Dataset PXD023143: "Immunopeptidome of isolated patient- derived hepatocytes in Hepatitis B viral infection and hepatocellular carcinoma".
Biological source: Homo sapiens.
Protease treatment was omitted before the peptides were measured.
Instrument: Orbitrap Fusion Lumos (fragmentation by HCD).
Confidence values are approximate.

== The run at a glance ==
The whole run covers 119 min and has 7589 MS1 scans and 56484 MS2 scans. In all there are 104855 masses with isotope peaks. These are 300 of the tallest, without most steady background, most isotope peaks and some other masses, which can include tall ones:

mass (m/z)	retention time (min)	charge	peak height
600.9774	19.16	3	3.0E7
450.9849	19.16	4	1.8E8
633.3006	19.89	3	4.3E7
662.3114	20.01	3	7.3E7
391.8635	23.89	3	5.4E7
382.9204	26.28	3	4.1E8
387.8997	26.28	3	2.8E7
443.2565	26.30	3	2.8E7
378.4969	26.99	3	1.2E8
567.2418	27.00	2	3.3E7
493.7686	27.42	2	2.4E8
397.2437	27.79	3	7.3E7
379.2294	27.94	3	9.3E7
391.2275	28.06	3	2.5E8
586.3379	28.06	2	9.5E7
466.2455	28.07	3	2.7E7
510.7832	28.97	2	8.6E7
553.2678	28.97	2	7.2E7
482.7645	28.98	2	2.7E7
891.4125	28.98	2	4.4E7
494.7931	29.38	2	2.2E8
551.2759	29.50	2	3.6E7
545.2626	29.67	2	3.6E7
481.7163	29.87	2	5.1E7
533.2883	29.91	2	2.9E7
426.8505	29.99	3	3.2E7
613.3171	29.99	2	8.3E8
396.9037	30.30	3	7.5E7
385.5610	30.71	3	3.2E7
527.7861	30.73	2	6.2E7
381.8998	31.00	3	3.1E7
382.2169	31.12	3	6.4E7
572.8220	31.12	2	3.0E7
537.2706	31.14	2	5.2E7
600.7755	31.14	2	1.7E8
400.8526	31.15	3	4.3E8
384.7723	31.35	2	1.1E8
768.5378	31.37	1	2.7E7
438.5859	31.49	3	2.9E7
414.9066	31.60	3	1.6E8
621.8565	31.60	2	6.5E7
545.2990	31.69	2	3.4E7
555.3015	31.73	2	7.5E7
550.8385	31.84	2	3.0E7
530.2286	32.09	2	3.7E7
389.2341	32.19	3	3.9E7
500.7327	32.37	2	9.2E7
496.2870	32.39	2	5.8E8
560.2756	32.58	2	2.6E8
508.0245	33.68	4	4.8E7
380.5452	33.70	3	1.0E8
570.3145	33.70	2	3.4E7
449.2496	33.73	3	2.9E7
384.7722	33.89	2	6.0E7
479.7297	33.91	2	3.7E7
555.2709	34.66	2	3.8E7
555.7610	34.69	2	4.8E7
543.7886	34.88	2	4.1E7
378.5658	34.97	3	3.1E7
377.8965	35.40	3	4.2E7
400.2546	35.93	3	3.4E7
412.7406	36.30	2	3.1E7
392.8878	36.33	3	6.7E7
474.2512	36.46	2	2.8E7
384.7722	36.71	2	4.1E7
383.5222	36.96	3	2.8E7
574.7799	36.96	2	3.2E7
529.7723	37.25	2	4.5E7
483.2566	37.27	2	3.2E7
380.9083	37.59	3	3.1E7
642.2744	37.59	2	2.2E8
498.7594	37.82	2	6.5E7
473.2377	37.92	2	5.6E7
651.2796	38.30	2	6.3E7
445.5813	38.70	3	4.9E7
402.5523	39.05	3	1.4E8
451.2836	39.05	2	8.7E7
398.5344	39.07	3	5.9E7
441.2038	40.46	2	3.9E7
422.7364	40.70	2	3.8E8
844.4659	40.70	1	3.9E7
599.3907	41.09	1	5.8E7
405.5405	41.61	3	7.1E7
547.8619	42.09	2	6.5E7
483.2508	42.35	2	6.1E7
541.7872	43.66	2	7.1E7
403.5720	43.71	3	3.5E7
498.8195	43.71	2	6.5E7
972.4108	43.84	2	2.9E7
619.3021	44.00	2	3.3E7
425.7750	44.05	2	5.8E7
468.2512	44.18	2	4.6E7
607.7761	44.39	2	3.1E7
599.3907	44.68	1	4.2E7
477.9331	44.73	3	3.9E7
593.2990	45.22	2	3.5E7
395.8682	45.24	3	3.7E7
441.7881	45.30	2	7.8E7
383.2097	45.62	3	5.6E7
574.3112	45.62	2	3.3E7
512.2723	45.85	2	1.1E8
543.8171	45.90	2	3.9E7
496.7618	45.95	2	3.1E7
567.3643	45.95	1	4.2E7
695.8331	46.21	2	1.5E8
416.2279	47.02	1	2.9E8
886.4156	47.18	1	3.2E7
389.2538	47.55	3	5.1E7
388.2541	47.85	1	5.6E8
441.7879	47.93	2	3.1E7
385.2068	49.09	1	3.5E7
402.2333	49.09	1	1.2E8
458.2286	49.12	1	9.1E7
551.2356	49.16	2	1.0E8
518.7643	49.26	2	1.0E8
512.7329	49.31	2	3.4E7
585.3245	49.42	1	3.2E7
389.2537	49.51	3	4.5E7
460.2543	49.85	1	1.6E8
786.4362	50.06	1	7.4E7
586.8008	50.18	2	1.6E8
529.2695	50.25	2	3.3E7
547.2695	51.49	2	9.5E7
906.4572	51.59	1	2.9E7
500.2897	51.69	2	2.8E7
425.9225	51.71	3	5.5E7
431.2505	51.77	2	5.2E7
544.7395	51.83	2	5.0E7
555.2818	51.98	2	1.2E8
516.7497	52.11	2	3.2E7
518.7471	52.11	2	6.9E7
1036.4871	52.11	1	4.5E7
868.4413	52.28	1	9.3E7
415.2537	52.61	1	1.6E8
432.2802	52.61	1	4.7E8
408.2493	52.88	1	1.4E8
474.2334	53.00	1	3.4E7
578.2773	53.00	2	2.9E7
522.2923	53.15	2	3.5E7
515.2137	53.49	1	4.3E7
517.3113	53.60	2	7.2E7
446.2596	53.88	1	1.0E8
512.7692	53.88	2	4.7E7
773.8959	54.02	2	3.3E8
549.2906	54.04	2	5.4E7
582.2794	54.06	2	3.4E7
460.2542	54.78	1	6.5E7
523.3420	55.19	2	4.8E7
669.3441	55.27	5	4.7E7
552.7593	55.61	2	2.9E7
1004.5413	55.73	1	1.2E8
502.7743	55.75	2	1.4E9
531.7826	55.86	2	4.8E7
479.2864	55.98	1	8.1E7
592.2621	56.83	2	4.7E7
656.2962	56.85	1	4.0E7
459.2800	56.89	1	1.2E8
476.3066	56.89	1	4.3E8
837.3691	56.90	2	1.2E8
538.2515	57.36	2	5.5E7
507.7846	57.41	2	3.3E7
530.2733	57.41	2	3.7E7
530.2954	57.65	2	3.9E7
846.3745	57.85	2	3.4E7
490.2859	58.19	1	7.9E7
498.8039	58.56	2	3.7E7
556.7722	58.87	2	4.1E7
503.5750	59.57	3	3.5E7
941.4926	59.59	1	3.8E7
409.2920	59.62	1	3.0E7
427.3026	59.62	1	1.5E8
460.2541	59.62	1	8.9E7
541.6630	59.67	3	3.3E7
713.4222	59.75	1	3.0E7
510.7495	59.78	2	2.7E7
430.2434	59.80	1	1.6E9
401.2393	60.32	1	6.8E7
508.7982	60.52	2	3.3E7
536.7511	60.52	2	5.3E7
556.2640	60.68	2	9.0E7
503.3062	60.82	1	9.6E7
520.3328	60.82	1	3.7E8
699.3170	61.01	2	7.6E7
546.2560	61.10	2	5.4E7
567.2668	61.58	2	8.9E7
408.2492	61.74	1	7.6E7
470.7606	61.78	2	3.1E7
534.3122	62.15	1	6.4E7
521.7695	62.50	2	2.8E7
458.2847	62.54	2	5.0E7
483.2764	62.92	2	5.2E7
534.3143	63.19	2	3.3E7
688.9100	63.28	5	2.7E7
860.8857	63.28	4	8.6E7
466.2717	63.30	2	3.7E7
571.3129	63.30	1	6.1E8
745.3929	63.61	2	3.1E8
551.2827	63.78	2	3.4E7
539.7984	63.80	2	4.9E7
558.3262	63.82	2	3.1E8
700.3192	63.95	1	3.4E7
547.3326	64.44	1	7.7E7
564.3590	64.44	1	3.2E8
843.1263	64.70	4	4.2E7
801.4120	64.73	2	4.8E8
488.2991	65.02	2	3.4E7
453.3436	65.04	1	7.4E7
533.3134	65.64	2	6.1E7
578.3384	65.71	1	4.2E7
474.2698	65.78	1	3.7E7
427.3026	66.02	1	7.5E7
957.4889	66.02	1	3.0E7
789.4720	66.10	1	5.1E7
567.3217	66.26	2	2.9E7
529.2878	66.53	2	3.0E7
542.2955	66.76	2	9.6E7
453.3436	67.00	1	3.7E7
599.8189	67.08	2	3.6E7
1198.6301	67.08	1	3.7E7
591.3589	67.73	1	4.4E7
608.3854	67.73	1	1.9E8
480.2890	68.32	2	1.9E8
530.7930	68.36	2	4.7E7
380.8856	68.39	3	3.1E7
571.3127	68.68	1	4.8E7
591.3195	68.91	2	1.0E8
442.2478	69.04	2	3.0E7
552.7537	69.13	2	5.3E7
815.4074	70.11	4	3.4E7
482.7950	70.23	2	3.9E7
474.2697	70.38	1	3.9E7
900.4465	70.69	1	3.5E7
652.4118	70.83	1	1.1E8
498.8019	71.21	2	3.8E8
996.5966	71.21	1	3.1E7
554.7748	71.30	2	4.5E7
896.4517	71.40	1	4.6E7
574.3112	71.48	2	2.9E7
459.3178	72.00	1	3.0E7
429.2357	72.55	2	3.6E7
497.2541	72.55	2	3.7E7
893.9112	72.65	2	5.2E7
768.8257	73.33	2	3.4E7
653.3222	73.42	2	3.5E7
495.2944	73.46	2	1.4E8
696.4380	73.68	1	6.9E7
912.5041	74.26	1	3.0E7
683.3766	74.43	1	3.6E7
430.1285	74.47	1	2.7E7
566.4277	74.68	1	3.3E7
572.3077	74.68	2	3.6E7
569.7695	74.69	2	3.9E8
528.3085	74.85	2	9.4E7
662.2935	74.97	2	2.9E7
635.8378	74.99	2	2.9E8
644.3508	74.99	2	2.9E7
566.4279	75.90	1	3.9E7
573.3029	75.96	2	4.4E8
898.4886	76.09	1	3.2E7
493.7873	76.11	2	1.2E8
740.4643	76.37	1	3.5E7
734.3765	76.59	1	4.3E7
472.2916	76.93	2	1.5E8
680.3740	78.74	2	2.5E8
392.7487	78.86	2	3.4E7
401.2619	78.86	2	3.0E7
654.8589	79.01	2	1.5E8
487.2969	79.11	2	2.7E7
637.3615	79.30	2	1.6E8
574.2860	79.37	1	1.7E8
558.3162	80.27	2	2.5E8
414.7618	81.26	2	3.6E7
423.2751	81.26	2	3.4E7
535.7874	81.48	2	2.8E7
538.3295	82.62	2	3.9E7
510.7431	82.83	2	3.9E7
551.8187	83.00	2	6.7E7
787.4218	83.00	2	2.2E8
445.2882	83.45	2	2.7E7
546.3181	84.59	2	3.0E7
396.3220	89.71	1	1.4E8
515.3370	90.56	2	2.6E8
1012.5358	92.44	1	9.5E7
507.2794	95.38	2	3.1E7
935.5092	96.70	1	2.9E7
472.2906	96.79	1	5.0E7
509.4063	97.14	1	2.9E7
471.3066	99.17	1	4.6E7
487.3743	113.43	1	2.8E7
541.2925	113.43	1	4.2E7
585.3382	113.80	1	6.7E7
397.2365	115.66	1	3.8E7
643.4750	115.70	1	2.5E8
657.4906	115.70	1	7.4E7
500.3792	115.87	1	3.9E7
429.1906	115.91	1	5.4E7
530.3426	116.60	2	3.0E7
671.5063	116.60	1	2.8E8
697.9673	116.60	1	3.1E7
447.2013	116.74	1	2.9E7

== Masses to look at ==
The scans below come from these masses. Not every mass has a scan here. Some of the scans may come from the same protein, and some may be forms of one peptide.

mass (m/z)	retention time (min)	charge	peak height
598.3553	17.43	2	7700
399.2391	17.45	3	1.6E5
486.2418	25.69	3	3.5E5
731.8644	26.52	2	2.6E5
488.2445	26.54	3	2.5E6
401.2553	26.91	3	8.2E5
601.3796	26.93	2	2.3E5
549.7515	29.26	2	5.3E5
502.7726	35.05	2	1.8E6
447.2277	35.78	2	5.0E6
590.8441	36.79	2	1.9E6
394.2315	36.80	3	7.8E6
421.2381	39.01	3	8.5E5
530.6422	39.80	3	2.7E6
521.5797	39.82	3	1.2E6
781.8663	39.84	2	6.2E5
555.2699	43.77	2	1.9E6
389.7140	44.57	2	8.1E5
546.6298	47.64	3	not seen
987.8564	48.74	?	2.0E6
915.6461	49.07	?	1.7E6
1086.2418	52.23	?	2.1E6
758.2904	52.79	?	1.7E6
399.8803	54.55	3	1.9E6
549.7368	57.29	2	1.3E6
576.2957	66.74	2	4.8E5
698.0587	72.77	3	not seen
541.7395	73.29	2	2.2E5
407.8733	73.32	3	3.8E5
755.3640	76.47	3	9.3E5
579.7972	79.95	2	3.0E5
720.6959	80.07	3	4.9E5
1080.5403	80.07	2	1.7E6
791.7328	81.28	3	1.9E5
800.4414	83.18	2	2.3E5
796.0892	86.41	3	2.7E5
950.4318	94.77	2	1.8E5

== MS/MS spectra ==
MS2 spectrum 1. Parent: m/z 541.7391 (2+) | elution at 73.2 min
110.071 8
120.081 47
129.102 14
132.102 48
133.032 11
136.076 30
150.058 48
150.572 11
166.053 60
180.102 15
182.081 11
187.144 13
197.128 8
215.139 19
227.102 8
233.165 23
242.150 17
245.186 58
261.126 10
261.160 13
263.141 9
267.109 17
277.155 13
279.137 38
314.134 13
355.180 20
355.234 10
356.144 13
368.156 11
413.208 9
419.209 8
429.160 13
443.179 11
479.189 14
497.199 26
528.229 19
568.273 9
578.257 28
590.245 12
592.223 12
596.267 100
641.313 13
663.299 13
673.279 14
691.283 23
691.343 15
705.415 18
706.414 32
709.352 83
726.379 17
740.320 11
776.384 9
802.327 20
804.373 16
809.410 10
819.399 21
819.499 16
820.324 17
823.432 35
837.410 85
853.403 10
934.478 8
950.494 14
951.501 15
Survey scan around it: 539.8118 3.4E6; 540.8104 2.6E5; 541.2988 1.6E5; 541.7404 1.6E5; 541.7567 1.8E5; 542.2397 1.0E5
Peptide call: SPEEFTEIM, probability 99%
From: Hydroxymethylglutaryl-CoA synthase, mitochondrial (HMGCS2, P54868)
Fragment matches: y1 at 150.06, y2 at 263.14, b3 at 314.13, b4 at 443.18, b5 at 590.25, b6 at 691.28, b7 at 820.32, b6-H2O at 673.28, b7-H2O at 802.33, a6 at 663.30, F immonium at 120.08

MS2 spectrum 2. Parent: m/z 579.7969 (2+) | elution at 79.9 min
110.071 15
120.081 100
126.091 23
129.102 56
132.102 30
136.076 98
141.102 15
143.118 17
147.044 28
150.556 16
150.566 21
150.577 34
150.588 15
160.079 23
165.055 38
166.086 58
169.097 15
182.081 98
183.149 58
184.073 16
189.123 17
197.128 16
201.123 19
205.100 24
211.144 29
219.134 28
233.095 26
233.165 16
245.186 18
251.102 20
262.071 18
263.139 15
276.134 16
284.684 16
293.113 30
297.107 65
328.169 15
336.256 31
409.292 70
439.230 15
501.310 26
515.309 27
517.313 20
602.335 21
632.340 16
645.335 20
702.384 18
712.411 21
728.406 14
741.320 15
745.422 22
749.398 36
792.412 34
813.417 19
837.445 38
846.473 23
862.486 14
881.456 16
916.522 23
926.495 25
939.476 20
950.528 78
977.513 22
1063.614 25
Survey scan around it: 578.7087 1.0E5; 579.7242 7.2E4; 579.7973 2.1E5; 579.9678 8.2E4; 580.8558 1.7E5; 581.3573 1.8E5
Peptide call: MTLKQFLDY, probability 99%
From: Ubiquitin-like modifier-activating enzyme 1 (UBA1, P22314)
Fragment matches: y1 at 182.08, y2 at 297.11, y6 at 813.42, y7 at 926.50, b2 at 233.10, b5 at 602.34, b6 at 749.40, b7 at 862.49, b8 at 977.51, b3-H2O at 328.17, a2 at 205.10, internal LKQF at 517.31, F immonium at 120.08, Y immonium at 136.08

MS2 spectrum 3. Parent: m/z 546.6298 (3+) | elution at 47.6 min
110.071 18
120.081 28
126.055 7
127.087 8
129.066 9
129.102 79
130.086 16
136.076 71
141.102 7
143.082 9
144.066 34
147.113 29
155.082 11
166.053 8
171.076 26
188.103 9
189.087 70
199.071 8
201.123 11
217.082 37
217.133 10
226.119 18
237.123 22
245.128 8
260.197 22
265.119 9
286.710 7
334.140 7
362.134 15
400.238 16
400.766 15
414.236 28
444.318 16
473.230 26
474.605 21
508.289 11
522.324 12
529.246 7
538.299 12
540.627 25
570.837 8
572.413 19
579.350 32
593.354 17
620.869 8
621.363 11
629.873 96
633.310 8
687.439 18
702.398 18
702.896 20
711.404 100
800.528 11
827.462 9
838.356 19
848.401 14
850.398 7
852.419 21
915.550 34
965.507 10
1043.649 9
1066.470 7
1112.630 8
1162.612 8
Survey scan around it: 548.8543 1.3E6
Peptide call: DTYTNKDLDKALLK, probability 99%
From: Hydroxymethylglutaryl-CoA synthase, mitochondrial (HMGCS2, P54868)
Fragment matches: y1 at 147.11, y2 at 260.20, y4 at 444.32, y5 at 572.41, y5(2+) at 286.71, y6 at 687.44, y7 at 800.53, y7(2+) at 400.77, y8 at 915.55, y9 at 1043.65, y9(2+) at 522.32, y10(2+) at 579.35, y11(2+) at 629.87, y12(2+) at 711.40, y12(3+) at 474.61, y13(3+) at 508.29, b2 at 217.08, b7 at 838.36, b9 at 1066.47, b11(2+) at 633.31, y1-H2O at 129.10, y1-NH3 at 130.09, y10-NH3(2+) at 570.84, y11-H2O(2+) at 620.87, y11-NH3(2+) at 621.36, y12-H2O(2+) at 702.40, y12-NH3(2+) at 702.90, b2-H2O at 199.07, b3-H2O at 362.13, a2 at 189.09, precursor-H2O(3+) at 540.63, internal TY-CO at 237.12, internal TY at 265.12, Y immonium at 136.08

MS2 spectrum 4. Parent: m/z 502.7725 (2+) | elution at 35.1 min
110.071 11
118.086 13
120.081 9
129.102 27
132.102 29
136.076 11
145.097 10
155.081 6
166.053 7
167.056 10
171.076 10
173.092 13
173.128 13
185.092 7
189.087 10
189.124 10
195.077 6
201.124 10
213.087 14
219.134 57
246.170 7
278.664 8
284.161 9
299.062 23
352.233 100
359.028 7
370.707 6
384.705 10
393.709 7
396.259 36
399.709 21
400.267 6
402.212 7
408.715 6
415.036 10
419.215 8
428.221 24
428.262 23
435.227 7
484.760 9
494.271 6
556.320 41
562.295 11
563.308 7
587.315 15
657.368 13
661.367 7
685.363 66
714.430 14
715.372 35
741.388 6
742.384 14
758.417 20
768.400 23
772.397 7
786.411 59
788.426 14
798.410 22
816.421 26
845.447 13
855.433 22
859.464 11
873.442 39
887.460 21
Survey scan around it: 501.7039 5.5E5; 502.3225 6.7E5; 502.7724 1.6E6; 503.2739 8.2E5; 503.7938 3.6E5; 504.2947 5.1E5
Peptide call: TRAVQETSL, probability 99%
From: Hydroxymethylglutaryl-CoA synthase, mitochondrial (HMGCS2, P54868)
Fragment matches: y1 at 132.10, y2 at 219.13, b4 at 428.26, b5 at 556.32, b5(2+) at 278.66, b6 at 685.36, b7 at 786.41, b7(2+) at 393.71, b8 at 873.44, y2-H2O at 201.12, b7-H2O at 768.40, b7-H2O(2+) at 384.71, b8-H2O at 855.43, b8-H2O(2+) at 428.22, a4 at 400.27, a6 at 657.37, a7 at 758.42, a8 at 845.45

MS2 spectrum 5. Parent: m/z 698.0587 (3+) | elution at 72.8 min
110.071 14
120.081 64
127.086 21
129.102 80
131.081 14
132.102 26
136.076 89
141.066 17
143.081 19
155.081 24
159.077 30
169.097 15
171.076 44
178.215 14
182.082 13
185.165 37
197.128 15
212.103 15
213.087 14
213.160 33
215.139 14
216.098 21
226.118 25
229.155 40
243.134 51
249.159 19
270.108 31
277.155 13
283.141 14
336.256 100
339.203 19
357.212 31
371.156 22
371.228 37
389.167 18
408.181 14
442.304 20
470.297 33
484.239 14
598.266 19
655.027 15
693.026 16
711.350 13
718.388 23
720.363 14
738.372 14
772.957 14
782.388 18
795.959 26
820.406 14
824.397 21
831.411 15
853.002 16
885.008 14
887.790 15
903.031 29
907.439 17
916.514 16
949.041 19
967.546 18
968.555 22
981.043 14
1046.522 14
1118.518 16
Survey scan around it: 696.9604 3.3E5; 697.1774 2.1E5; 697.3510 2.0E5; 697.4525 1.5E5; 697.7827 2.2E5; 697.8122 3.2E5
Peptide call: GTETIIDKSKAVKTVLM(+15.99)EL, probability 90%
From: Hydroxymethylglutaryl-CoA synthase, mitochondrial (HMGCS2, P54868)
Fragment matches: y1 at 132.10, y3 at 408.18, y14(2+) at 795.96, y16(2+) at 903.03, y17(2+) at 967.55, b2 at 159.08, b4 at 389.17, b17(2+) at 916.51, b18(2+) at 981.04, y2-H2O at 243.13, b2-H2O at 141.07, b3-H2O at 270.11, b4-H2O at 371.16, b5-H2O at 484.24, a2 at 131.08, internal IDK at 357.21, internal KTVL at 442.30, internal IIDK at 470.30

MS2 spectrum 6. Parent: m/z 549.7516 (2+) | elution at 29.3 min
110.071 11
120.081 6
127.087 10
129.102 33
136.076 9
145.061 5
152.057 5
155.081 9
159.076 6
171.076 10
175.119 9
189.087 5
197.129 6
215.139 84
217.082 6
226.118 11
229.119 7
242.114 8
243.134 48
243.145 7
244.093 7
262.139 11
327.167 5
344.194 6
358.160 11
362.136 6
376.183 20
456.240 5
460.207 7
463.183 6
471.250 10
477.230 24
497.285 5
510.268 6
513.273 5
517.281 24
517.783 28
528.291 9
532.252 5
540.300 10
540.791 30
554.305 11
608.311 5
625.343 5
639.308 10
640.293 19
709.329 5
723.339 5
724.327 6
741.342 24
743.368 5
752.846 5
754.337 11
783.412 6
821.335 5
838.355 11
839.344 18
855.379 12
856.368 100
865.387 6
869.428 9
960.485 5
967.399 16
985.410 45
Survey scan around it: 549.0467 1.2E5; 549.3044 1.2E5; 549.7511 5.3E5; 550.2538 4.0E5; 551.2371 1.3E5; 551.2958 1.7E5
Peptide call: LEDTYTNKD, probability 99%
From: Hydroxymethylglutaryl-CoA synthase, mitochondrial (HMGCS2, P54868)
Fragment matches: y2 at 262.14, y3 at 376.18, y4 at 477.23, y5 at 640.29, y6 at 741.34, y7 at 856.37, y8 at 985.41, b2 at 243.13, b3 at 358.16, y4-NH3 at 460.21, y7-H2O at 838.36, y7-NH3 at 839.34, y8-H2O at 967.40, a2 at 215.14, internal DT-CO at 189.09, internal DT at 217.08, internal NK at 243.15, internal TNK at 344.19, Y immonium at 136.08

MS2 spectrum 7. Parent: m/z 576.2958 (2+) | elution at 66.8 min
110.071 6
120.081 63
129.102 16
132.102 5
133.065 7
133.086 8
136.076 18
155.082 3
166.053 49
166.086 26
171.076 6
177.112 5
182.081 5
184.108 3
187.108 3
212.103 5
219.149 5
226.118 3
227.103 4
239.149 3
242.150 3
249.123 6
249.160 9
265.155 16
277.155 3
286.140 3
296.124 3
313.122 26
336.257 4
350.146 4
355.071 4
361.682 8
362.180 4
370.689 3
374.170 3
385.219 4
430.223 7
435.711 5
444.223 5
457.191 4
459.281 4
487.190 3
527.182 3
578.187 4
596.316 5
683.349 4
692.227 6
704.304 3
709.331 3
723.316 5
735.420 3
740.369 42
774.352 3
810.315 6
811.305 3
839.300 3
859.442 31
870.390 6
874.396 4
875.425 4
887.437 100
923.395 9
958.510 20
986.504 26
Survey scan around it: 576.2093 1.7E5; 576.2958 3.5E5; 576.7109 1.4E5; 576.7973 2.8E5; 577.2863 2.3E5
Peptide call: IRDPNSGFVF, probability 99%
From: Cation-independent mannose-6-phosphate receptor (IGF2R, P11717)
Fragment matches: y1 at 166.09, y2 at 265.16, b3 at 385.22, b5 at 596.32, b6 at 683.35, b7 at 740.37, b7(2+) at 370.69, b8 at 887.44, b8(2+) at 444.22, b9 at 986.50, b7-H2O(2+) at 361.68, b8-NH3(2+) at 435.71, a8 at 859.44, a9 at 958.51, internal PN-CO at 184.11, internal PN at 212.10, F immonium at 120.08

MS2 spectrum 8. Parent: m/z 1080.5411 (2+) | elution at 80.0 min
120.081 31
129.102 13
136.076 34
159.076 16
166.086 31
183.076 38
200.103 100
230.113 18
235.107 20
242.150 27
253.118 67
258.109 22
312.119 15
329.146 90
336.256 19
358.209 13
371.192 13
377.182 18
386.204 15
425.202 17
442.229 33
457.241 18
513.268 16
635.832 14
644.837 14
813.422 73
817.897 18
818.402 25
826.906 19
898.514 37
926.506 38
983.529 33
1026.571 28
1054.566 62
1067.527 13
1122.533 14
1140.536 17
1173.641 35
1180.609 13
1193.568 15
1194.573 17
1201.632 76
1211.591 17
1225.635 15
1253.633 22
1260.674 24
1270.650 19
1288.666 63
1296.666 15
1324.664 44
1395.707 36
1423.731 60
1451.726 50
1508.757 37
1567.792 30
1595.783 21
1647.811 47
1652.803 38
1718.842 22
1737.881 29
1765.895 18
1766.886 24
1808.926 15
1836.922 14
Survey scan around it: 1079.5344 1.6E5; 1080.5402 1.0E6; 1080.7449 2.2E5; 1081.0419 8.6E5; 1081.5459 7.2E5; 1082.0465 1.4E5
Peptide call: AQELAGSRIGAFSYGSGLAASF, probability 99%
From: Hydroxymethylglutaryl-CoA synthase, mitochondrial (HMGCS2, P54868)
Fragment matches: y1 at 166.09, y2 at 253.12, y17 at 1647.81, y18 at 1718.84, b2 at 200.10, b3 at 329.15, b4 at 442.23, b5 at 513.27, b8 at 813.42, b9 at 926.51, b10 at 983.53, b11 at 1054.57, b12 at 1201.63, b13 at 1288.67, b13(2+) at 644.84, b14 at 1451.73, b15 at 1508.76, b16 at 1595.78, b17 at 1652.80, b17(2+) at 826.91, b18 at 1765.90, b19 at 1836.92, y2-H2O at 235.11, y4-H2O at 377.18, b2-NH3 at 183.08, b3-NH3 at 312.12, b4-NH3 at 425.20, b13-H2O at 1270.65, b13-H2O(2+) at 635.83, b17-H2O(2+) at 817.90, a9 at 898.51, a11 at 1026.57, a12 at 1173.64, a13 at 1260.67, a14 at 1423.73, a16 at 1567.79, a18 at 1737.88, a19 at 1808.93, internal AS at 159.08, internal AAS at 230.11, internal LAG at 242.15, internal QE at 258.11, internal QEL at 371.19, F immonium at 120.08, Y immonium at 136.08, b17-H2O(2+)+i at 818.40, b18+i at 1766.89

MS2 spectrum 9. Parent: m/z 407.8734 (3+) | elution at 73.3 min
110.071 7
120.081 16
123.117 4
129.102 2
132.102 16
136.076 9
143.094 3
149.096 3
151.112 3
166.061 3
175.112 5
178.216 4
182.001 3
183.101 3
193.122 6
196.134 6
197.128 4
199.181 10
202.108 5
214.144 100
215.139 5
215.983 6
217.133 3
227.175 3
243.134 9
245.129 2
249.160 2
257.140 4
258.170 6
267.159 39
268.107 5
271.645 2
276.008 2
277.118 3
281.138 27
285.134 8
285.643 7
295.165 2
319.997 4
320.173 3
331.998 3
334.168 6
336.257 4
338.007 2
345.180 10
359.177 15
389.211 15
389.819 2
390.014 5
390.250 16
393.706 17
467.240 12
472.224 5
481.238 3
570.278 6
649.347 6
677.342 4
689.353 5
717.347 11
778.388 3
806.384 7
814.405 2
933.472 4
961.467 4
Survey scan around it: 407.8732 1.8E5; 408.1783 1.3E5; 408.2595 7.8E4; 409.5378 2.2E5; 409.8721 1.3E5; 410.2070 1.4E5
Peptide call: FHERFPFEL, probability 65%; alternatively FHERFPFEI, probability 35%
From: Dynamin-2 (DNM2, P50570) (or a close relative)
Fragment matches, assuming the first: y1 at 132.10, b2 at 285.13, b4 at 570.28, b4(2+) at 285.64, b5 at 717.35, b5(2+) at 359.18, b6 at 814.41, b7 at 961.47, b7(2+) at 481.24, y2-H2O at 243.13, a2 at 257.14, a5 at 689.35, a7 at 933.47, H immonium at 110.07, F immonium at 120.08

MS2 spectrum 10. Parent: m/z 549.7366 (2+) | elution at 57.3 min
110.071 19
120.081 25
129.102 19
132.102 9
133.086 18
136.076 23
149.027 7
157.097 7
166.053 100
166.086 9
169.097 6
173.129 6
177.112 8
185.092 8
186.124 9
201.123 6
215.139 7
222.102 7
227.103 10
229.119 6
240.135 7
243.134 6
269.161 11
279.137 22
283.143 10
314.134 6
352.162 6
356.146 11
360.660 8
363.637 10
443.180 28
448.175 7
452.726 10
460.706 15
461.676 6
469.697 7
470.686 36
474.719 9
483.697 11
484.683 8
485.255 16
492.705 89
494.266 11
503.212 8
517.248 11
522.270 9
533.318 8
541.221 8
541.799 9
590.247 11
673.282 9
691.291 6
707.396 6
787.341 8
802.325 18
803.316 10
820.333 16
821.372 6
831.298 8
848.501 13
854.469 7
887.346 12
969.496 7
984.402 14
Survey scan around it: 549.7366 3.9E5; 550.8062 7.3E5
Relative to scan 1, this peptide measures about 15.99 Da heavier. Shared peaks include scan 1's b3, b4, b5, b6 and b7. Moved by the same mass: scan 1's y1 to 166.05, y2 to 279.14.
Peptide call: SPEEFTEIM(+15.99), probability 99%
From: Hydroxymethylglutaryl-CoA synthase, mitochondrial (HMGCS2, P54868)
Fragment matches: y1 at 166.05, y2 at 279.14, b2 at 185.09, b3 at 314.13, b4 at 443.18, b5 at 590.25, b6 at 691.29, b7 at 820.33, y2-CH4SO at 215.14, b6-H2O at 673.28, b7-H2O at 802.33, a2 at 157.10, precursor-NH3(2+) at 541.22, internal PEE at 356.15, internal PEEF at 503.21, F immonium at 120.08

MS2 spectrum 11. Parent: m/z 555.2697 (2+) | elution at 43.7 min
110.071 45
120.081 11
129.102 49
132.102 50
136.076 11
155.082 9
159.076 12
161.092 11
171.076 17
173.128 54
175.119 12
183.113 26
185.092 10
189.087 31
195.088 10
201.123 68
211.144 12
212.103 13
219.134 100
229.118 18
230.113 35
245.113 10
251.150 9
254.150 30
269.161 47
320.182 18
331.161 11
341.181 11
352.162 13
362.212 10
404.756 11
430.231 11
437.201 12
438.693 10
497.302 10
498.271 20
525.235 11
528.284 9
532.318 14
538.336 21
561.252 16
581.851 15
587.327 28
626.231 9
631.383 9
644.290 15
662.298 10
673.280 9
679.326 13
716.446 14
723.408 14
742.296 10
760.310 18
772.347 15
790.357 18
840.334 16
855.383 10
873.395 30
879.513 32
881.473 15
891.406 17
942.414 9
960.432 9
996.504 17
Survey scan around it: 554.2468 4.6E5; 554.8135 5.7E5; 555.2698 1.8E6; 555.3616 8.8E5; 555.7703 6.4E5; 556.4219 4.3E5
Peptide call: LSASSDTQTSL, probability 99%
From: Hydroxymethylglutaryl-CoA synthase, mitochondrial (HMGCS2, P54868)
Fragment matches: y1 at 132.10, y2 at 219.13, y3 at 320.18, b2 at 201.12, b6 at 561.25, b7 at 662.30, b8 at 790.36, b9 at 891.41, y4-H2O at 430.23, b2-H2O at 183.11, b3-H2O at 254.15, b4-H2O at 341.18, b7-H2O at 644.29, b8-H2O at 772.35, b9-H2O at 873.40, b10-H2O at 960.43, a2 at 173.13, internal TQT at 331.16

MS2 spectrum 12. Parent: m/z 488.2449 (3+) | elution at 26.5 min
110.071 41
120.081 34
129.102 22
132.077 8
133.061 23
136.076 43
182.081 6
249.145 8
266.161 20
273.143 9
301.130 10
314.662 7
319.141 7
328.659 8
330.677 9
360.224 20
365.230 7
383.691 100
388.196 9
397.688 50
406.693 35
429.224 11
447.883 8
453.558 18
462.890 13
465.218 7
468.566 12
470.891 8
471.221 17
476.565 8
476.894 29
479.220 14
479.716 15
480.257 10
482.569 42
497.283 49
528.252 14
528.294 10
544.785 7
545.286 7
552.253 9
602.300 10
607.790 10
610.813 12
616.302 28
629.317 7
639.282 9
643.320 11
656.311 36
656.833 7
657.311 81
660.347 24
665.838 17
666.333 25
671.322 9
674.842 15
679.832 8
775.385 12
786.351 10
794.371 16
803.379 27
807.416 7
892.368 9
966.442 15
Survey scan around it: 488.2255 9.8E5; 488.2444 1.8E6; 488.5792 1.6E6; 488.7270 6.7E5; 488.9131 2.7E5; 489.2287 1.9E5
Peptide call: NQREQFYHKVN, probability 99%
From: Hydroxymethylglutaryl-CoA synthase, mitochondrial (HMGCS2, P54868)
Fragment matches: y1 at 133.06, y3 at 360.22, y4 at 497.28, y4(2+) at 249.15, y5 at 660.35, y5(2+) at 330.68, y6 at 807.42, y9(2+) at 610.81, y10(2+) at 674.84, b4 at 528.25, b5 at 656.31, b5(2+) at 328.66, b6 at 803.38, b7 at 966.44, b8(2+) at 552.25, b9(2+) at 616.30, b10(2+) at 665.84, y4-NH3 at 480.26, y5-NH3 at 643.32, y9-NH3(2+) at 602.30, y10-NH3(2+) at 666.33, b5-NH3 at 639.28, b6-NH3 at 786.35, b9-NH3(2+) at 607.79, b10-H2O(2+) at 656.83, a6 at 775.39, precursor-NH3(3+) at 482.57, internal HK at 266.16, internal YH at 301.13, internal HKV at 365.23, internal YHK at 429.22, internal YHKV at 528.29, H immonium at 110.07, F immonium at 120.08, Y immonium at 136.08

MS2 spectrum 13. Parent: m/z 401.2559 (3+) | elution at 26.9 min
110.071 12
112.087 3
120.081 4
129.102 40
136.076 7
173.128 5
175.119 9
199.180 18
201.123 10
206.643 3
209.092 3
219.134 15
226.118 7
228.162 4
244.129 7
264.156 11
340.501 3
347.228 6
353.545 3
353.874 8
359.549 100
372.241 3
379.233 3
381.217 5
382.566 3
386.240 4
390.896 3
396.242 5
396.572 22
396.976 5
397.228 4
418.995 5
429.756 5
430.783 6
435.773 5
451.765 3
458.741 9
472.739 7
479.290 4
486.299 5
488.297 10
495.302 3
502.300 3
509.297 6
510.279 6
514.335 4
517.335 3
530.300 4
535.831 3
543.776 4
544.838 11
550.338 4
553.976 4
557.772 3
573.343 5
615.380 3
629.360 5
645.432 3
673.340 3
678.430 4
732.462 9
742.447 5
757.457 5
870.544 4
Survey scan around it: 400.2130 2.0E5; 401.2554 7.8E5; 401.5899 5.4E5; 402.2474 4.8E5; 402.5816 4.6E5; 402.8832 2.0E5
Peptide call: IIDKSKAVKTV, probability 99%
From: Hydroxymethylglutaryl-CoA synthase, mitochondrial (HMGCS2, P54868)
Fragment matches: y2 at 219.13, y3 at 347.23, y5 at 517.34, y6 at 645.43, y7 at 732.46, y8(2+) at 430.78, y9(2+) at 488.30, y10(2+) at 544.84, y2-H2O at 201.12, y9-H2O(2+) at 479.29, y10-H2O(2+) at 535.83, a2 at 199.18

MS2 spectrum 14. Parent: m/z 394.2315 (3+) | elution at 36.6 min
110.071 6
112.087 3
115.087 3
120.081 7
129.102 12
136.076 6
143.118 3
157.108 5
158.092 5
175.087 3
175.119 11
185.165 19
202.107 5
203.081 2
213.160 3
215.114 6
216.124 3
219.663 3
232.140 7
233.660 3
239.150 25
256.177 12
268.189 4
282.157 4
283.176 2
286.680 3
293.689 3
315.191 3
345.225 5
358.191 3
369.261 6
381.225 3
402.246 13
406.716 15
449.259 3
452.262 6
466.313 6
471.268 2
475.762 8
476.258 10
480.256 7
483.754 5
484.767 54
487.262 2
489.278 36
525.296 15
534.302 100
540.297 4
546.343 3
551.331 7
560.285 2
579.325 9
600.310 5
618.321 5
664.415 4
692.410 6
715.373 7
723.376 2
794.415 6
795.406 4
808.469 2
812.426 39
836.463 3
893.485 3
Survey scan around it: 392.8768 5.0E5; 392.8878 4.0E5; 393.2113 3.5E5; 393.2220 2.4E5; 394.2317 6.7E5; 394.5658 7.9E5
Peptide call: IVRPPESGLGR, probability 99%
From: Epidermal growth factor receptor kinase substrate 8 (EPS8, Q12929)
Fragment matches: y1 at 175.12, y2 at 232.14, y3 at 345.23, y4 at 402.25, y5 at 489.28, y6 at 618.32, y7 at 715.37, y7(2+) at 358.19, y8 at 812.43, y8(2+) at 406.72, y9(2+) at 484.77, y10(2+) at 534.30, b2 at 213.16, b3 at 369.26, b4 at 466.31, b4(2+) at 233.66, b6 at 692.41, b8 at 836.46, y1-H2O at 157.11, y1-NH3 at 158.09, y2-NH3 at 215.11, y5-H2O at 471.27, y6-H2O at 600.31, y8-H2O at 794.42, y8-NH3 at 795.41, y9-H2O(2+) at 475.76, y9-NH3(2+) at 476.26, y10-H2O(2+) at 525.30, b5-NH3 at 546.34, a2 at 185.17, a6 at 664.42, a8 at 808.47, internal VR at 256.18, internal RPPE at 480.26, R-NH3 immonium at 112.09

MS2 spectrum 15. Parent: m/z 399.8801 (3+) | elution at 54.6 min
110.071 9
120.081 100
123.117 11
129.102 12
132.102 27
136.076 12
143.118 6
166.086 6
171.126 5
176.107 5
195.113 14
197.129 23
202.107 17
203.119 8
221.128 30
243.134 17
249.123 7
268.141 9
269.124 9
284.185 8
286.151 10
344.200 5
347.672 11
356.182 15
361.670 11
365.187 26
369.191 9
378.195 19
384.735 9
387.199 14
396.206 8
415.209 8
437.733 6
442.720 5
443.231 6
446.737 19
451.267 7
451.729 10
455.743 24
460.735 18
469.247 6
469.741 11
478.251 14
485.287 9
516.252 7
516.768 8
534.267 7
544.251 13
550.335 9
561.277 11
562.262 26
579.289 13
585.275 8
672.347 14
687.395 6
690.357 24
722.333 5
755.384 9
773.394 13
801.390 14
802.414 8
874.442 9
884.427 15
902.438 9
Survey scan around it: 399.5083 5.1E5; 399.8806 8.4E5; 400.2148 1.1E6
Peptide call: ERFEKTFQL, probability 99%
From: Mannosyl-oligosaccharide glucosidase (MOGS, Q13724)
Fragment matches: y1 at 132.10, b2 at 286.15, b4 at 562.26, b5 at 690.36, b6(2+) at 396.21, b7(2+) at 469.74, y2-NH3 at 243.13, b2-H2O at 268.14, b2-NH3 at 269.12, b3-H2O at 415.21, b4-H2O at 544.25, b5-H2O at 672.35, b6-H2O at 773.39, b6-H2O(2+) at 387.20, b7-H2O(2+) at 460.74, a4 at 534.27, F immonium at 120.08

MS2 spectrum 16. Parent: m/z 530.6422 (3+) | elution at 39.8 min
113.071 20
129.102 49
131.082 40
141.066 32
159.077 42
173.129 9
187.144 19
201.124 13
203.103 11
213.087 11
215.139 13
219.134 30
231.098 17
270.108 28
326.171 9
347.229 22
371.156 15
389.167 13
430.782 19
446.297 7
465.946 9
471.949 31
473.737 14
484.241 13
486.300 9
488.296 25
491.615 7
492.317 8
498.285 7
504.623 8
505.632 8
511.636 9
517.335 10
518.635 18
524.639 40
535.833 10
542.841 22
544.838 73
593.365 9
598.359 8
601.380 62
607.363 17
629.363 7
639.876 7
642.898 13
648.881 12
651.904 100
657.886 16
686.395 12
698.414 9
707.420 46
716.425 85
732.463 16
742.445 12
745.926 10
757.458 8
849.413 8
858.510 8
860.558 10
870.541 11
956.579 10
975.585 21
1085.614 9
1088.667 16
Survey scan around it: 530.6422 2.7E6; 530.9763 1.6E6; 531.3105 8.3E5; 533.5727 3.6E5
Relative to scan 13, this peptide measures about 388.16 Da heavier. The peaks in common include that scan's y2, y3, y5, y7, y8(2+), y9(2+) and y10(2+).
Peptide call: GTETIIDKSKAVKTV, probability 99%
From: Hydroxymethylglutaryl-CoA synthase, mitochondrial (HMGCS2, P54868)
Fragment matches: y2 at 219.13, y3 at 347.23, y4 at 446.30, y5 at 517.34, y7 at 732.46, y8 at 860.56, y8(2+) at 430.78, y9 at 975.59, y9(2+) at 488.30, y10 at 1088.67, y10(2+) at 544.84, y11(2+) at 601.38, y12(2+) at 651.90, y13(2+) at 716.43, y14(3+) at 511.64, b2 at 159.08, b4 at 389.17, b13(2+) at 686.40, y2-H2O at 201.12, y4-NH3(2+) at 215.14, y10-H2O(2+) at 535.83, y12-H2O(2+) at 642.90, y13-H2O(2+) at 707.42, b2-H2O at 141.07, b3-H2O at 270.11, b4-H2O at 371.16, b5-H2O at 484.24, a2 at 131.08, precursor-H2O(3+) at 524.64, internal TE-CO at 203.10, internal TE-H2O at 213.09, internal TE at 231.10

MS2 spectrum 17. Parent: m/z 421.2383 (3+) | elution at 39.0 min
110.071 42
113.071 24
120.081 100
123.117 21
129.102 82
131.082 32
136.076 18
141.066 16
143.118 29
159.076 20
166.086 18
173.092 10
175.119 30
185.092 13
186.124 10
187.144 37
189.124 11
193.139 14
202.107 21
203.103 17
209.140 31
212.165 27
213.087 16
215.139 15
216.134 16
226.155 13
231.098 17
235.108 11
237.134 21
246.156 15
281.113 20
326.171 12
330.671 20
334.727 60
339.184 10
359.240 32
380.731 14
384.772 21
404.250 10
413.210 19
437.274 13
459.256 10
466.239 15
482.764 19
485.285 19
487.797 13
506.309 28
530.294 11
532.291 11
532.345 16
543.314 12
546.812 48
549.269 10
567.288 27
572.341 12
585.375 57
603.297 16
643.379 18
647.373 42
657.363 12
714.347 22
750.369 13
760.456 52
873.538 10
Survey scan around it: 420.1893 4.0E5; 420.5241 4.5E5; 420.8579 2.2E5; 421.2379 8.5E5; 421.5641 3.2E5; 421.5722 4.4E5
Relative to scan 16, this peptide measures about 328.21 Da lighter. Recurring here: scan 16's b2. Shifted by that mass: that scan's y5 to 189.12 (y2 here), y7 to 404.25 (y4 here), y8 to 532.35 (y5 here), y9 to 647.37 (y6 here), y10 to 760.46 (y7 here).
Peptide call: GTETIIDKSKAV, probability 99%
From: Hydroxymethylglutaryl-CoA synthase, mitochondrial (HMGCS2, P54868)
Fragment matches: y2 at 189.12, y4 at 404.25, y5 at 532.35, y6 at 647.37, y7 at 760.46, y7(2+) at 380.73, y8 at 873.54, y8(2+) at 437.27, y9(2+) at 487.80, b2 at 159.08, y10-H2O(2+) at 543.31, b2-H2O at 141.07, a2 at 131.08

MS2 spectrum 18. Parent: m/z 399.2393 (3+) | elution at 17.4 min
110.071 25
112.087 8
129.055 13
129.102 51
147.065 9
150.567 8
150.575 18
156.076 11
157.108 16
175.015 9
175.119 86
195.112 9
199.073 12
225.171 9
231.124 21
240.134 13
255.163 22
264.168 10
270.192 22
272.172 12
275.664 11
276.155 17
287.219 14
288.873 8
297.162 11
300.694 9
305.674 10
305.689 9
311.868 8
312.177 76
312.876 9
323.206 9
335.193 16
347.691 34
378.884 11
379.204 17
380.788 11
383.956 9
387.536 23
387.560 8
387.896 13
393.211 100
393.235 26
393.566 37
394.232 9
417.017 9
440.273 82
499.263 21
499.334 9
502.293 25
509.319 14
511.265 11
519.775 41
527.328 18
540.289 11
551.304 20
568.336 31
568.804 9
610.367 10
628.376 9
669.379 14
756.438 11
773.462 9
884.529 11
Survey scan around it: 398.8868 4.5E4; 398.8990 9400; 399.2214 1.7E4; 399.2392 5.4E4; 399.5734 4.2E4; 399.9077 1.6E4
Peptide call: RLKETQKHR, probability 99%
From: Cytochrome P450 3A7 (CYP3A7, P24462)
Fragment matches: y1 at 175.12, y2 at 312.18, y3 at 440.27, y4 at 568.34, y5 at 669.38, y5(2+) at 335.19, b2 at 270.19, b4 at 527.33, b4(2+) at 264.17, b5 at 628.38, b6 at 756.44, b7 at 884.53, y1-H2O at 157.11, y4-NH3 at 551.30, y4-NH3(2+) at 276.16, b4-H2O at 509.32, b4-H2O(2+) at 255.16, b5-H2O at 610.37, b5-H2O(2+) at 305.69, b8-H2O(2+) at 502.29, a4 at 499.33, precursor-H2O(3+) at 393.24, precursor-NH3(3+) at 393.57, H immonium at 110.07, R-NH3 immonium at 112.09

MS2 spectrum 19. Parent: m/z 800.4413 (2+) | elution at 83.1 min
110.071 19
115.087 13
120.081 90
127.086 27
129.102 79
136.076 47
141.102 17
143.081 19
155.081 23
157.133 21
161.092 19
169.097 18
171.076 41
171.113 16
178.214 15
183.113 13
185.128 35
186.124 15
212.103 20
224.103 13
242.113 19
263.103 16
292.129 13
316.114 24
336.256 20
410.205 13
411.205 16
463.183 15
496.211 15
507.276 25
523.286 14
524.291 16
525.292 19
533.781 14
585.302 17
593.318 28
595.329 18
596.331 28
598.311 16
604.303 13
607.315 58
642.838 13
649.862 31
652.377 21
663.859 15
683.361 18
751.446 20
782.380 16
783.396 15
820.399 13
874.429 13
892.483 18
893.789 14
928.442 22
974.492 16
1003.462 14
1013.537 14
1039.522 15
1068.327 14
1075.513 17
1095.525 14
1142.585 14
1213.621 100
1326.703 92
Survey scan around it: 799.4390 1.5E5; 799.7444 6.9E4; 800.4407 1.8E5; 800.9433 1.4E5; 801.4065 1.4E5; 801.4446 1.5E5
Peptide call: (-17.03)-QKGLKNVFDEAILAA, probability 99%
From: Cell division control protein 42 homolog (CDC42, P60953)
Fragment matches: y2 at 161.09, b6 at 652.38, b7 at 751.45, b9 at 1013.54, b9(2+) at 507.28, b10 at 1142.59, b11 at 1213.62, b11(2+) at 607.32, b12 at 1326.70, b12(2+) at 663.86, y2-H2O at 143.08, b11-H2O(2+) at 598.31, internal DEA at 316.11, internal FDEA at 463.18, F immonium at 120.08

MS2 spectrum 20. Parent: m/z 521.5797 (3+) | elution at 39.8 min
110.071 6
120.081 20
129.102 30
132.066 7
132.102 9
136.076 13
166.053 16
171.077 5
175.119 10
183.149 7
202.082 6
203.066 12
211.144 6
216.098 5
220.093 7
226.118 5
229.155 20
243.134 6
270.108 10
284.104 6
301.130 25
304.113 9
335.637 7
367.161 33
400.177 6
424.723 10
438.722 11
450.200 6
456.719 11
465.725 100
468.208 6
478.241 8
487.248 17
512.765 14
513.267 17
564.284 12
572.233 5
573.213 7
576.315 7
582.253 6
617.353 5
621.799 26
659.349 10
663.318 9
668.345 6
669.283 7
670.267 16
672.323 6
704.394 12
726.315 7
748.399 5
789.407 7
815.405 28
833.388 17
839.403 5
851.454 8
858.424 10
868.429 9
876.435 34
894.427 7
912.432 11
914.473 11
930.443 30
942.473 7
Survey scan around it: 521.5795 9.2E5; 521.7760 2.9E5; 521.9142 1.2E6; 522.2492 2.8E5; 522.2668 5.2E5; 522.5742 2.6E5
Peptide call: YHKVNFSPPGDTNS, probability 99%
From: Hydroxymethylglutaryl-CoA synthase, mitochondrial (HMGCS2, P54868)
Fragment matches: y2 at 220.09, b2 at 301.13, b6 at 789.41, b7 at 876.44, b7(2+) at 438.72, b8(2+) at 487.25, b10(2+) at 564.28, b11(2+) at 621.80, b12(2+) at 672.32, y2-H2O at 202.08, y2-NH3 at 203.07, y3-NH3 at 304.11, y6-H2O at 572.23, y6-NH3 at 573.21, y7-H2O at 669.28, y7-NH3 at 670.27, b7-H2O at 858.42, b8-H2O(2+) at 478.24, b12-H2O(2+) at 663.32, internal PGD at 270.11, internal PPGD at 367.16, internal PPGDT at 468.21, internal PPGDTN at 582.25, H immonium at 110.07, F immonium at 120.08, Y immonium at 136.08

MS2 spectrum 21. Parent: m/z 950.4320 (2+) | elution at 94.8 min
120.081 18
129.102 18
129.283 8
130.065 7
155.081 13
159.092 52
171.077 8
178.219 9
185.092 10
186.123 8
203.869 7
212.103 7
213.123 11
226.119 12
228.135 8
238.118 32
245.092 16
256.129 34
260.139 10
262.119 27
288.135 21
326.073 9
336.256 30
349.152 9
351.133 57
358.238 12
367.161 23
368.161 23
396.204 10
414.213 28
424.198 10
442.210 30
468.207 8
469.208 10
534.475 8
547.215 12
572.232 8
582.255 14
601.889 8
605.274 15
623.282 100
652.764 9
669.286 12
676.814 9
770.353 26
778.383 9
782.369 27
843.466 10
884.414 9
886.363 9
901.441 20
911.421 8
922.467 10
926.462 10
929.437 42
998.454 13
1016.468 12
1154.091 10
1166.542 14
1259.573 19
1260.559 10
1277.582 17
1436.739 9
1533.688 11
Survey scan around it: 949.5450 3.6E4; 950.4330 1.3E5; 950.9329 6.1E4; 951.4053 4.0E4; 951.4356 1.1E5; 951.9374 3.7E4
Peptide call: NFSPPGDTNSLFPGTWY, probability 90%
From: Hydroxymethylglutaryl-CoA synthase, mitochondrial (HMGCS2, P54868)
Fragment matches: y2 at 368.16, y3 at 469.21, y5 at 623.28, y6 at 770.35, b2 at 262.12, b3 at 349.15, b12 at 1277.58, y5-H2O at 605.27, y14-H2O at 1533.69, b2-NH3 at 245.09, b12-H2O at 1259.57, b12-NH3 at 1260.56, internal PGT-H2O at 238.12, internal PGT at 256.13, internal PPGD at 367.16, internal PGTW at 442.21, internal PPGDT at 468.21, internal PGDTNS at 572.23, internal PPGDTN at 582.26, F immonium at 120.08, W immonium at 159.09

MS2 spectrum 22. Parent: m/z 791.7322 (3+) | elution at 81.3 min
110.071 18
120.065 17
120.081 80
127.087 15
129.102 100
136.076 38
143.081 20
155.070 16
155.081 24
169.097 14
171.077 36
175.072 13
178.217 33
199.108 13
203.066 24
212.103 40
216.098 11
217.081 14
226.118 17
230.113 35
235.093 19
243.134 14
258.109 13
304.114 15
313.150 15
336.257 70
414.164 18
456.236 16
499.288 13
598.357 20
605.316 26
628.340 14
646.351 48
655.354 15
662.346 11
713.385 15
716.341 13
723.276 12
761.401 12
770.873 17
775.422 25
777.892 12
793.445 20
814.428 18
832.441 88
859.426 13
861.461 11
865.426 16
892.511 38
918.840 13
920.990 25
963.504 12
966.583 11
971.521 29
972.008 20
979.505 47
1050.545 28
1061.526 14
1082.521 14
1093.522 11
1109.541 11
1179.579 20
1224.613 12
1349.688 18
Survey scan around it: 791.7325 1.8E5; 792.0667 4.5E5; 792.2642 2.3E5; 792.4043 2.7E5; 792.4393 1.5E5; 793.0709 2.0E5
Peptide call: SDTQTSLYKGLEAFGGLKLEDT, probability 99%
From: Hydroxymethylglutaryl-CoA synthase, mitochondrial (HMGCS2, P54868)
Fragment matches: y1 at 120.07, y2 at 235.09, y5 at 605.32, y7 at 775.42, y8 at 832.44, y9 at 979.51, y10 at 1050.55, y11 at 1179.58, y13 at 1349.69, y17(2+) at 920.99, y18(2+) at 971.52, b2 at 203.07, b3 at 304.11, y2-H2O at 217.08, y8-H2O at 814.43, b4-H2O at 414.16, b20-NH3(2+) at 1061.53, a2 at 175.07, F immonium at 120.08, Y immonium at 136.08

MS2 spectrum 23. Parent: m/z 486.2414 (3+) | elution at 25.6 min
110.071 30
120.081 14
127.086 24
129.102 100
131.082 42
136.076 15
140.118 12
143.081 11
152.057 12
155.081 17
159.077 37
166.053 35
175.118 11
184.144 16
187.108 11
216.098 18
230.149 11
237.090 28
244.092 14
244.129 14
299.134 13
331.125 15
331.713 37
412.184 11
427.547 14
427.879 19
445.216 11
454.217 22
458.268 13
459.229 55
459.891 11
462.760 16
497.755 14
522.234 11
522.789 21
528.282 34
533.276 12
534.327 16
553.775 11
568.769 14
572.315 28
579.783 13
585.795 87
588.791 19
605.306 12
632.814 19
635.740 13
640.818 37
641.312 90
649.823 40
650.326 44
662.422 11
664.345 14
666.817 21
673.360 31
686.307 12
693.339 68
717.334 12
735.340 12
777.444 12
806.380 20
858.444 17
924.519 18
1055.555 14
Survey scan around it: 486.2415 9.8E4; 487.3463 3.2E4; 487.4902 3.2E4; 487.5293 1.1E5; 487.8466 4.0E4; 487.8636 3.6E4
Peptide call: ASQDMFDKKTKAS, probability 99%
From: Hydroxymethylglutaryl-CoA synthase, mitochondrial (HMGCS2, P54868)
Fragment matches: y5 at 534.33, y6 at 662.42, y6(2+) at 331.71, y7 at 777.44, y8 at 924.52, y8(2+) at 462.76, y9 at 1055.56, y9(2+) at 528.28, y10(2+) at 585.80, y11(2+) at 649.82, y12(2+) at 693.34, b2 at 159.08, b11(2+) at 640.82, y11-NH3(2+) at 641.31, a2 at 131.08, internal SQD at 331.13, F immonium at 120.08, y11(2+)+i at 650.33

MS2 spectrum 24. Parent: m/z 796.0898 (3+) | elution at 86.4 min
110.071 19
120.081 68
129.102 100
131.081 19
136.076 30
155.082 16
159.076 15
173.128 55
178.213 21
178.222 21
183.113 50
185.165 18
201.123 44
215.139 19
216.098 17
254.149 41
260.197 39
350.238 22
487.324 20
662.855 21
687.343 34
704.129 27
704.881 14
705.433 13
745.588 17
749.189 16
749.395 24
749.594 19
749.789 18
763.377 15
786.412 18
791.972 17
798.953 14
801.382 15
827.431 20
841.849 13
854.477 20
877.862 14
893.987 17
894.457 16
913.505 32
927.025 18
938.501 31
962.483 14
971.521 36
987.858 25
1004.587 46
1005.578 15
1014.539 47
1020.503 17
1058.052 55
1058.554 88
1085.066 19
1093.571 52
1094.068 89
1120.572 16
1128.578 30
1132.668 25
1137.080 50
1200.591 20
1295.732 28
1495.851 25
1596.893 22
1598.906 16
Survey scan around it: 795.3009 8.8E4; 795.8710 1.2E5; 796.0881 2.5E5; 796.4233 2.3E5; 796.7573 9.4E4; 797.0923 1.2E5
Against scan 11, this peptide measures about 1276.72 Da heavier. The peaks in common include scan 11's b2. Moved by the same mass: scan 11's y2 to 1495.85 (y14 here), y3 to 1596.89 (y15 here).
Peptide call: LSASSDTQTSLYKGLEAFGGLKL, probability 99%
From: Hydroxymethylglutaryl-CoA synthase, mitochondrial (HMGCS2, P54868)
Fragment matches: y2 at 260.20, y5 at 487.32, y7 at 705.43, y10 at 1004.59, y11 at 1132.67, y12 at 1295.73, y14 at 1495.85, y15 at 1596.89, y15(2+) at 798.95, y17(2+) at 913.51, y19(2+) at 1014.54, y20(2+) at 1058.05, y21(2+) at 1093.57, y22(2+) at 1137.08, b2 at 201.12, y16-NH3(2+) at 854.48, y21-NH3(2+) at 1085.07, y22-NH3(2+) at 1128.58, b2-H2O at 183.11, b3-H2O at 254.15, a2 at 173.13, internal SA-CO at 131.08, internal SA at 159.08, F immonium at 120.08, Y immonium at 136.08, y20(2+)+i at 1058.55, y21(2+)+i at 1094.07

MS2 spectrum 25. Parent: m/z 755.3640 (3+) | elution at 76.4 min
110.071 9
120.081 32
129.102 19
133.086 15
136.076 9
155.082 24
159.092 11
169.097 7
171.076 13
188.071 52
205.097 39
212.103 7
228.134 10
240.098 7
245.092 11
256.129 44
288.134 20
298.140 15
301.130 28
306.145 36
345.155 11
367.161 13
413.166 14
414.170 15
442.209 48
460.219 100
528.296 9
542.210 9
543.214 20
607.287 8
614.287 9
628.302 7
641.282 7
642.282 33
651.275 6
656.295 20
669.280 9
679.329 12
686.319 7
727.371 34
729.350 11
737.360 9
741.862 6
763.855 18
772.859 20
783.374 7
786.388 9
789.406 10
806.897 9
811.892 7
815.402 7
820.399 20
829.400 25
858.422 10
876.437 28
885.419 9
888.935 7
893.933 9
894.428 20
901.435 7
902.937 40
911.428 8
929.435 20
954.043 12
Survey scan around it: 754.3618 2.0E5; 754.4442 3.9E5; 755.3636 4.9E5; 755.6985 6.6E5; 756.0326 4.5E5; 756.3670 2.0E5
Against scan 20, this peptide measures about 701.35 Da heavier. Shared peaks include scan 20's b2, b6 and b7.
Peptide call: YHKVNFSPPGDTNSLFPGTW, probability 99%
From: Hydroxymethylglutaryl-CoA synthase, mitochondrial (HMGCS2, P54868)
Fragment matches: y1 at 205.10, y2 at 306.15, y4 at 460.22, y5 at 607.29, b2 at 301.13, b4 at 528.30, b6 at 789.41, b7 at 876.44, b13(2+) at 729.35, b14(2+) at 772.86, b15(2+) at 829.40, b16(2+) at 902.94, y2-H2O at 288.13, y3-H2O at 345.16, y4-H2O at 442.21, b7-H2O at 858.42, b14-H2O(2+) at 763.86, b15-H2O(2+) at 820.40, b16-H2O(2+) at 893.93, b16-NH3(2+) at 894.43, internal PG at 155.08, internal PGT at 256.13, internal PPGD at 367.16, H immonium at 110.07, F immonium at 120.08, Y immonium at 136.08, W immonium at 159.09

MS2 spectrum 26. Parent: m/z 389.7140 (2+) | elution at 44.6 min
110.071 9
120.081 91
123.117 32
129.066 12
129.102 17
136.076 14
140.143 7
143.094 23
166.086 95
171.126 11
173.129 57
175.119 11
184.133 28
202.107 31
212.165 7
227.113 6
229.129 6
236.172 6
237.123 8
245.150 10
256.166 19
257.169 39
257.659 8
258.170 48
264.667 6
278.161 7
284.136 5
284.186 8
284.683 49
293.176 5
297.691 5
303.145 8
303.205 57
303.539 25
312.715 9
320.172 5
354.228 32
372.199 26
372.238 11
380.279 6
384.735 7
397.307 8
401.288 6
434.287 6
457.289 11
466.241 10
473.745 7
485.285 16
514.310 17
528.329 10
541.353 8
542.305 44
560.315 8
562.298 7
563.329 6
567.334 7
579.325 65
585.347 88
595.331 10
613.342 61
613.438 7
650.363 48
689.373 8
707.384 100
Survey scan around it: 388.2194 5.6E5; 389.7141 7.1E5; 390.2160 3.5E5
Peptide call: AGSRIGAF, probability 99%
From: Hydroxymethylglutaryl-CoA synthase, mitochondrial (HMGCS2, P54868)
Fragment matches: y1 at 166.09, y2 at 237.12, y5 at 563.33, y6 at 650.36, y7 at 707.38, b2 at 129.07, b4 at 372.20, b5 at 485.29, b6 at 542.31, b7 at 613.34, y7-H2O at 689.37, b7-H2O at 595.33, a5 at 457.29, a6 at 514.31, a7 at 585.35, F immonium at 120.08

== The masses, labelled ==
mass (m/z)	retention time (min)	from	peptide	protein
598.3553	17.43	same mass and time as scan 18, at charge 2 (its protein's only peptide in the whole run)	RLKETQKHR	CYP3A7 (rests on one peptide)
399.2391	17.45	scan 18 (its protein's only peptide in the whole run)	RLKETQKHR	CYP3A7 (rests on one peptide)
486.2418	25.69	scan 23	ASQDMFDKKTKAS	HMGCS2
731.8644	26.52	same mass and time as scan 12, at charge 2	NQREQFYHKVN	HMGCS2
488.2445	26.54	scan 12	NQREQFYHKVN	HMGCS2
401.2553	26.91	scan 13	IIDKSKAVKTV	HMGCS2
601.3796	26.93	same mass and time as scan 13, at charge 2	IIDKSKAVKTV	HMGCS2
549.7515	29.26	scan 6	LEDTYTNKD	HMGCS2
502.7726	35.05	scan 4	TRAVQETSL	HMGCS2
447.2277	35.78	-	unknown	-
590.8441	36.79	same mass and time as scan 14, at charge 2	IVRPPESGLGR	EPS8
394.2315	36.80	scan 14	IVRPPESGLGR	EPS8
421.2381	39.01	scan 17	GTETIIDKSKAV	HMGCS2
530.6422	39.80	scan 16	GTETIIDKSKAVKTV	HMGCS2
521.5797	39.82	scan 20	YHKVNFSPPGDTNS	HMGCS2
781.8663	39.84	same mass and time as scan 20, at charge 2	YHKVNFSPPGDTNS	HMGCS2
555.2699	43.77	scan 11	LSASSDTQTSL	HMGCS2
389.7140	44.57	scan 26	AGSRIGAF	HMGCS2
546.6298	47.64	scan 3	DTYTNKDLDKALLK	HMGCS2
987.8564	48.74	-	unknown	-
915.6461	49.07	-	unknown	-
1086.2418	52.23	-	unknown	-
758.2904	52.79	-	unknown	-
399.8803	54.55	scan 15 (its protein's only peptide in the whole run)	ERFEKTFQL	MOGS (rests on one peptide)
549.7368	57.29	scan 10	SPEEFTEIM(+15.99)	HMGCS2
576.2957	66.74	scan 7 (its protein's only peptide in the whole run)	IRDPNSGFVF	IGF2R (rests on one peptide)
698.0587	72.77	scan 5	GTETIIDKSKAVKTVLM(+15.99)EL	HMGCS2
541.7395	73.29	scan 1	SPEEFTEIM	HMGCS2
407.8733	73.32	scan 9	FHERFPFEL (I or L uncertain)	DNM2 (or a close relative)
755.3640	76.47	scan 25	YHKVNFSPPGDTNSLFPGTW	HMGCS2
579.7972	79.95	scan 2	MTLKQFLDY	UBA1
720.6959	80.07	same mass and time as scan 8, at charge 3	AQELAGSRIGAFSYGSGLAASF	HMGCS2
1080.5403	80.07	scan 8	AQELAGSRIGAFSYGSGLAASF	HMGCS2
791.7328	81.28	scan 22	SDTQTSLYKGLEAFGGLKLEDT	HMGCS2
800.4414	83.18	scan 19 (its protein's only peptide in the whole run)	(-17.03)-QKGLKNVFDEAILAA	CDC42 (rests on one peptide)
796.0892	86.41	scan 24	LSASSDTQTSLYKGLEAFGGLKL	HMGCS2
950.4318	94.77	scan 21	NFSPPGDTNSLFPGTWY	HMGCS2

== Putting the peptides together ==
- Scans 1, 3, 4, 5, 6, 8, 10, 11, 12, 13, 16, 17, 20, 21, 22, 23, 24, 25 and 26: 18 peptides of Hydroxymethylglutaryl-CoA synthase, mitochondrial (HMGCS2, P54868). These scans cover residues 15-23, 130-148, 321-371, 399-420 and 456-491 of its 508 residues.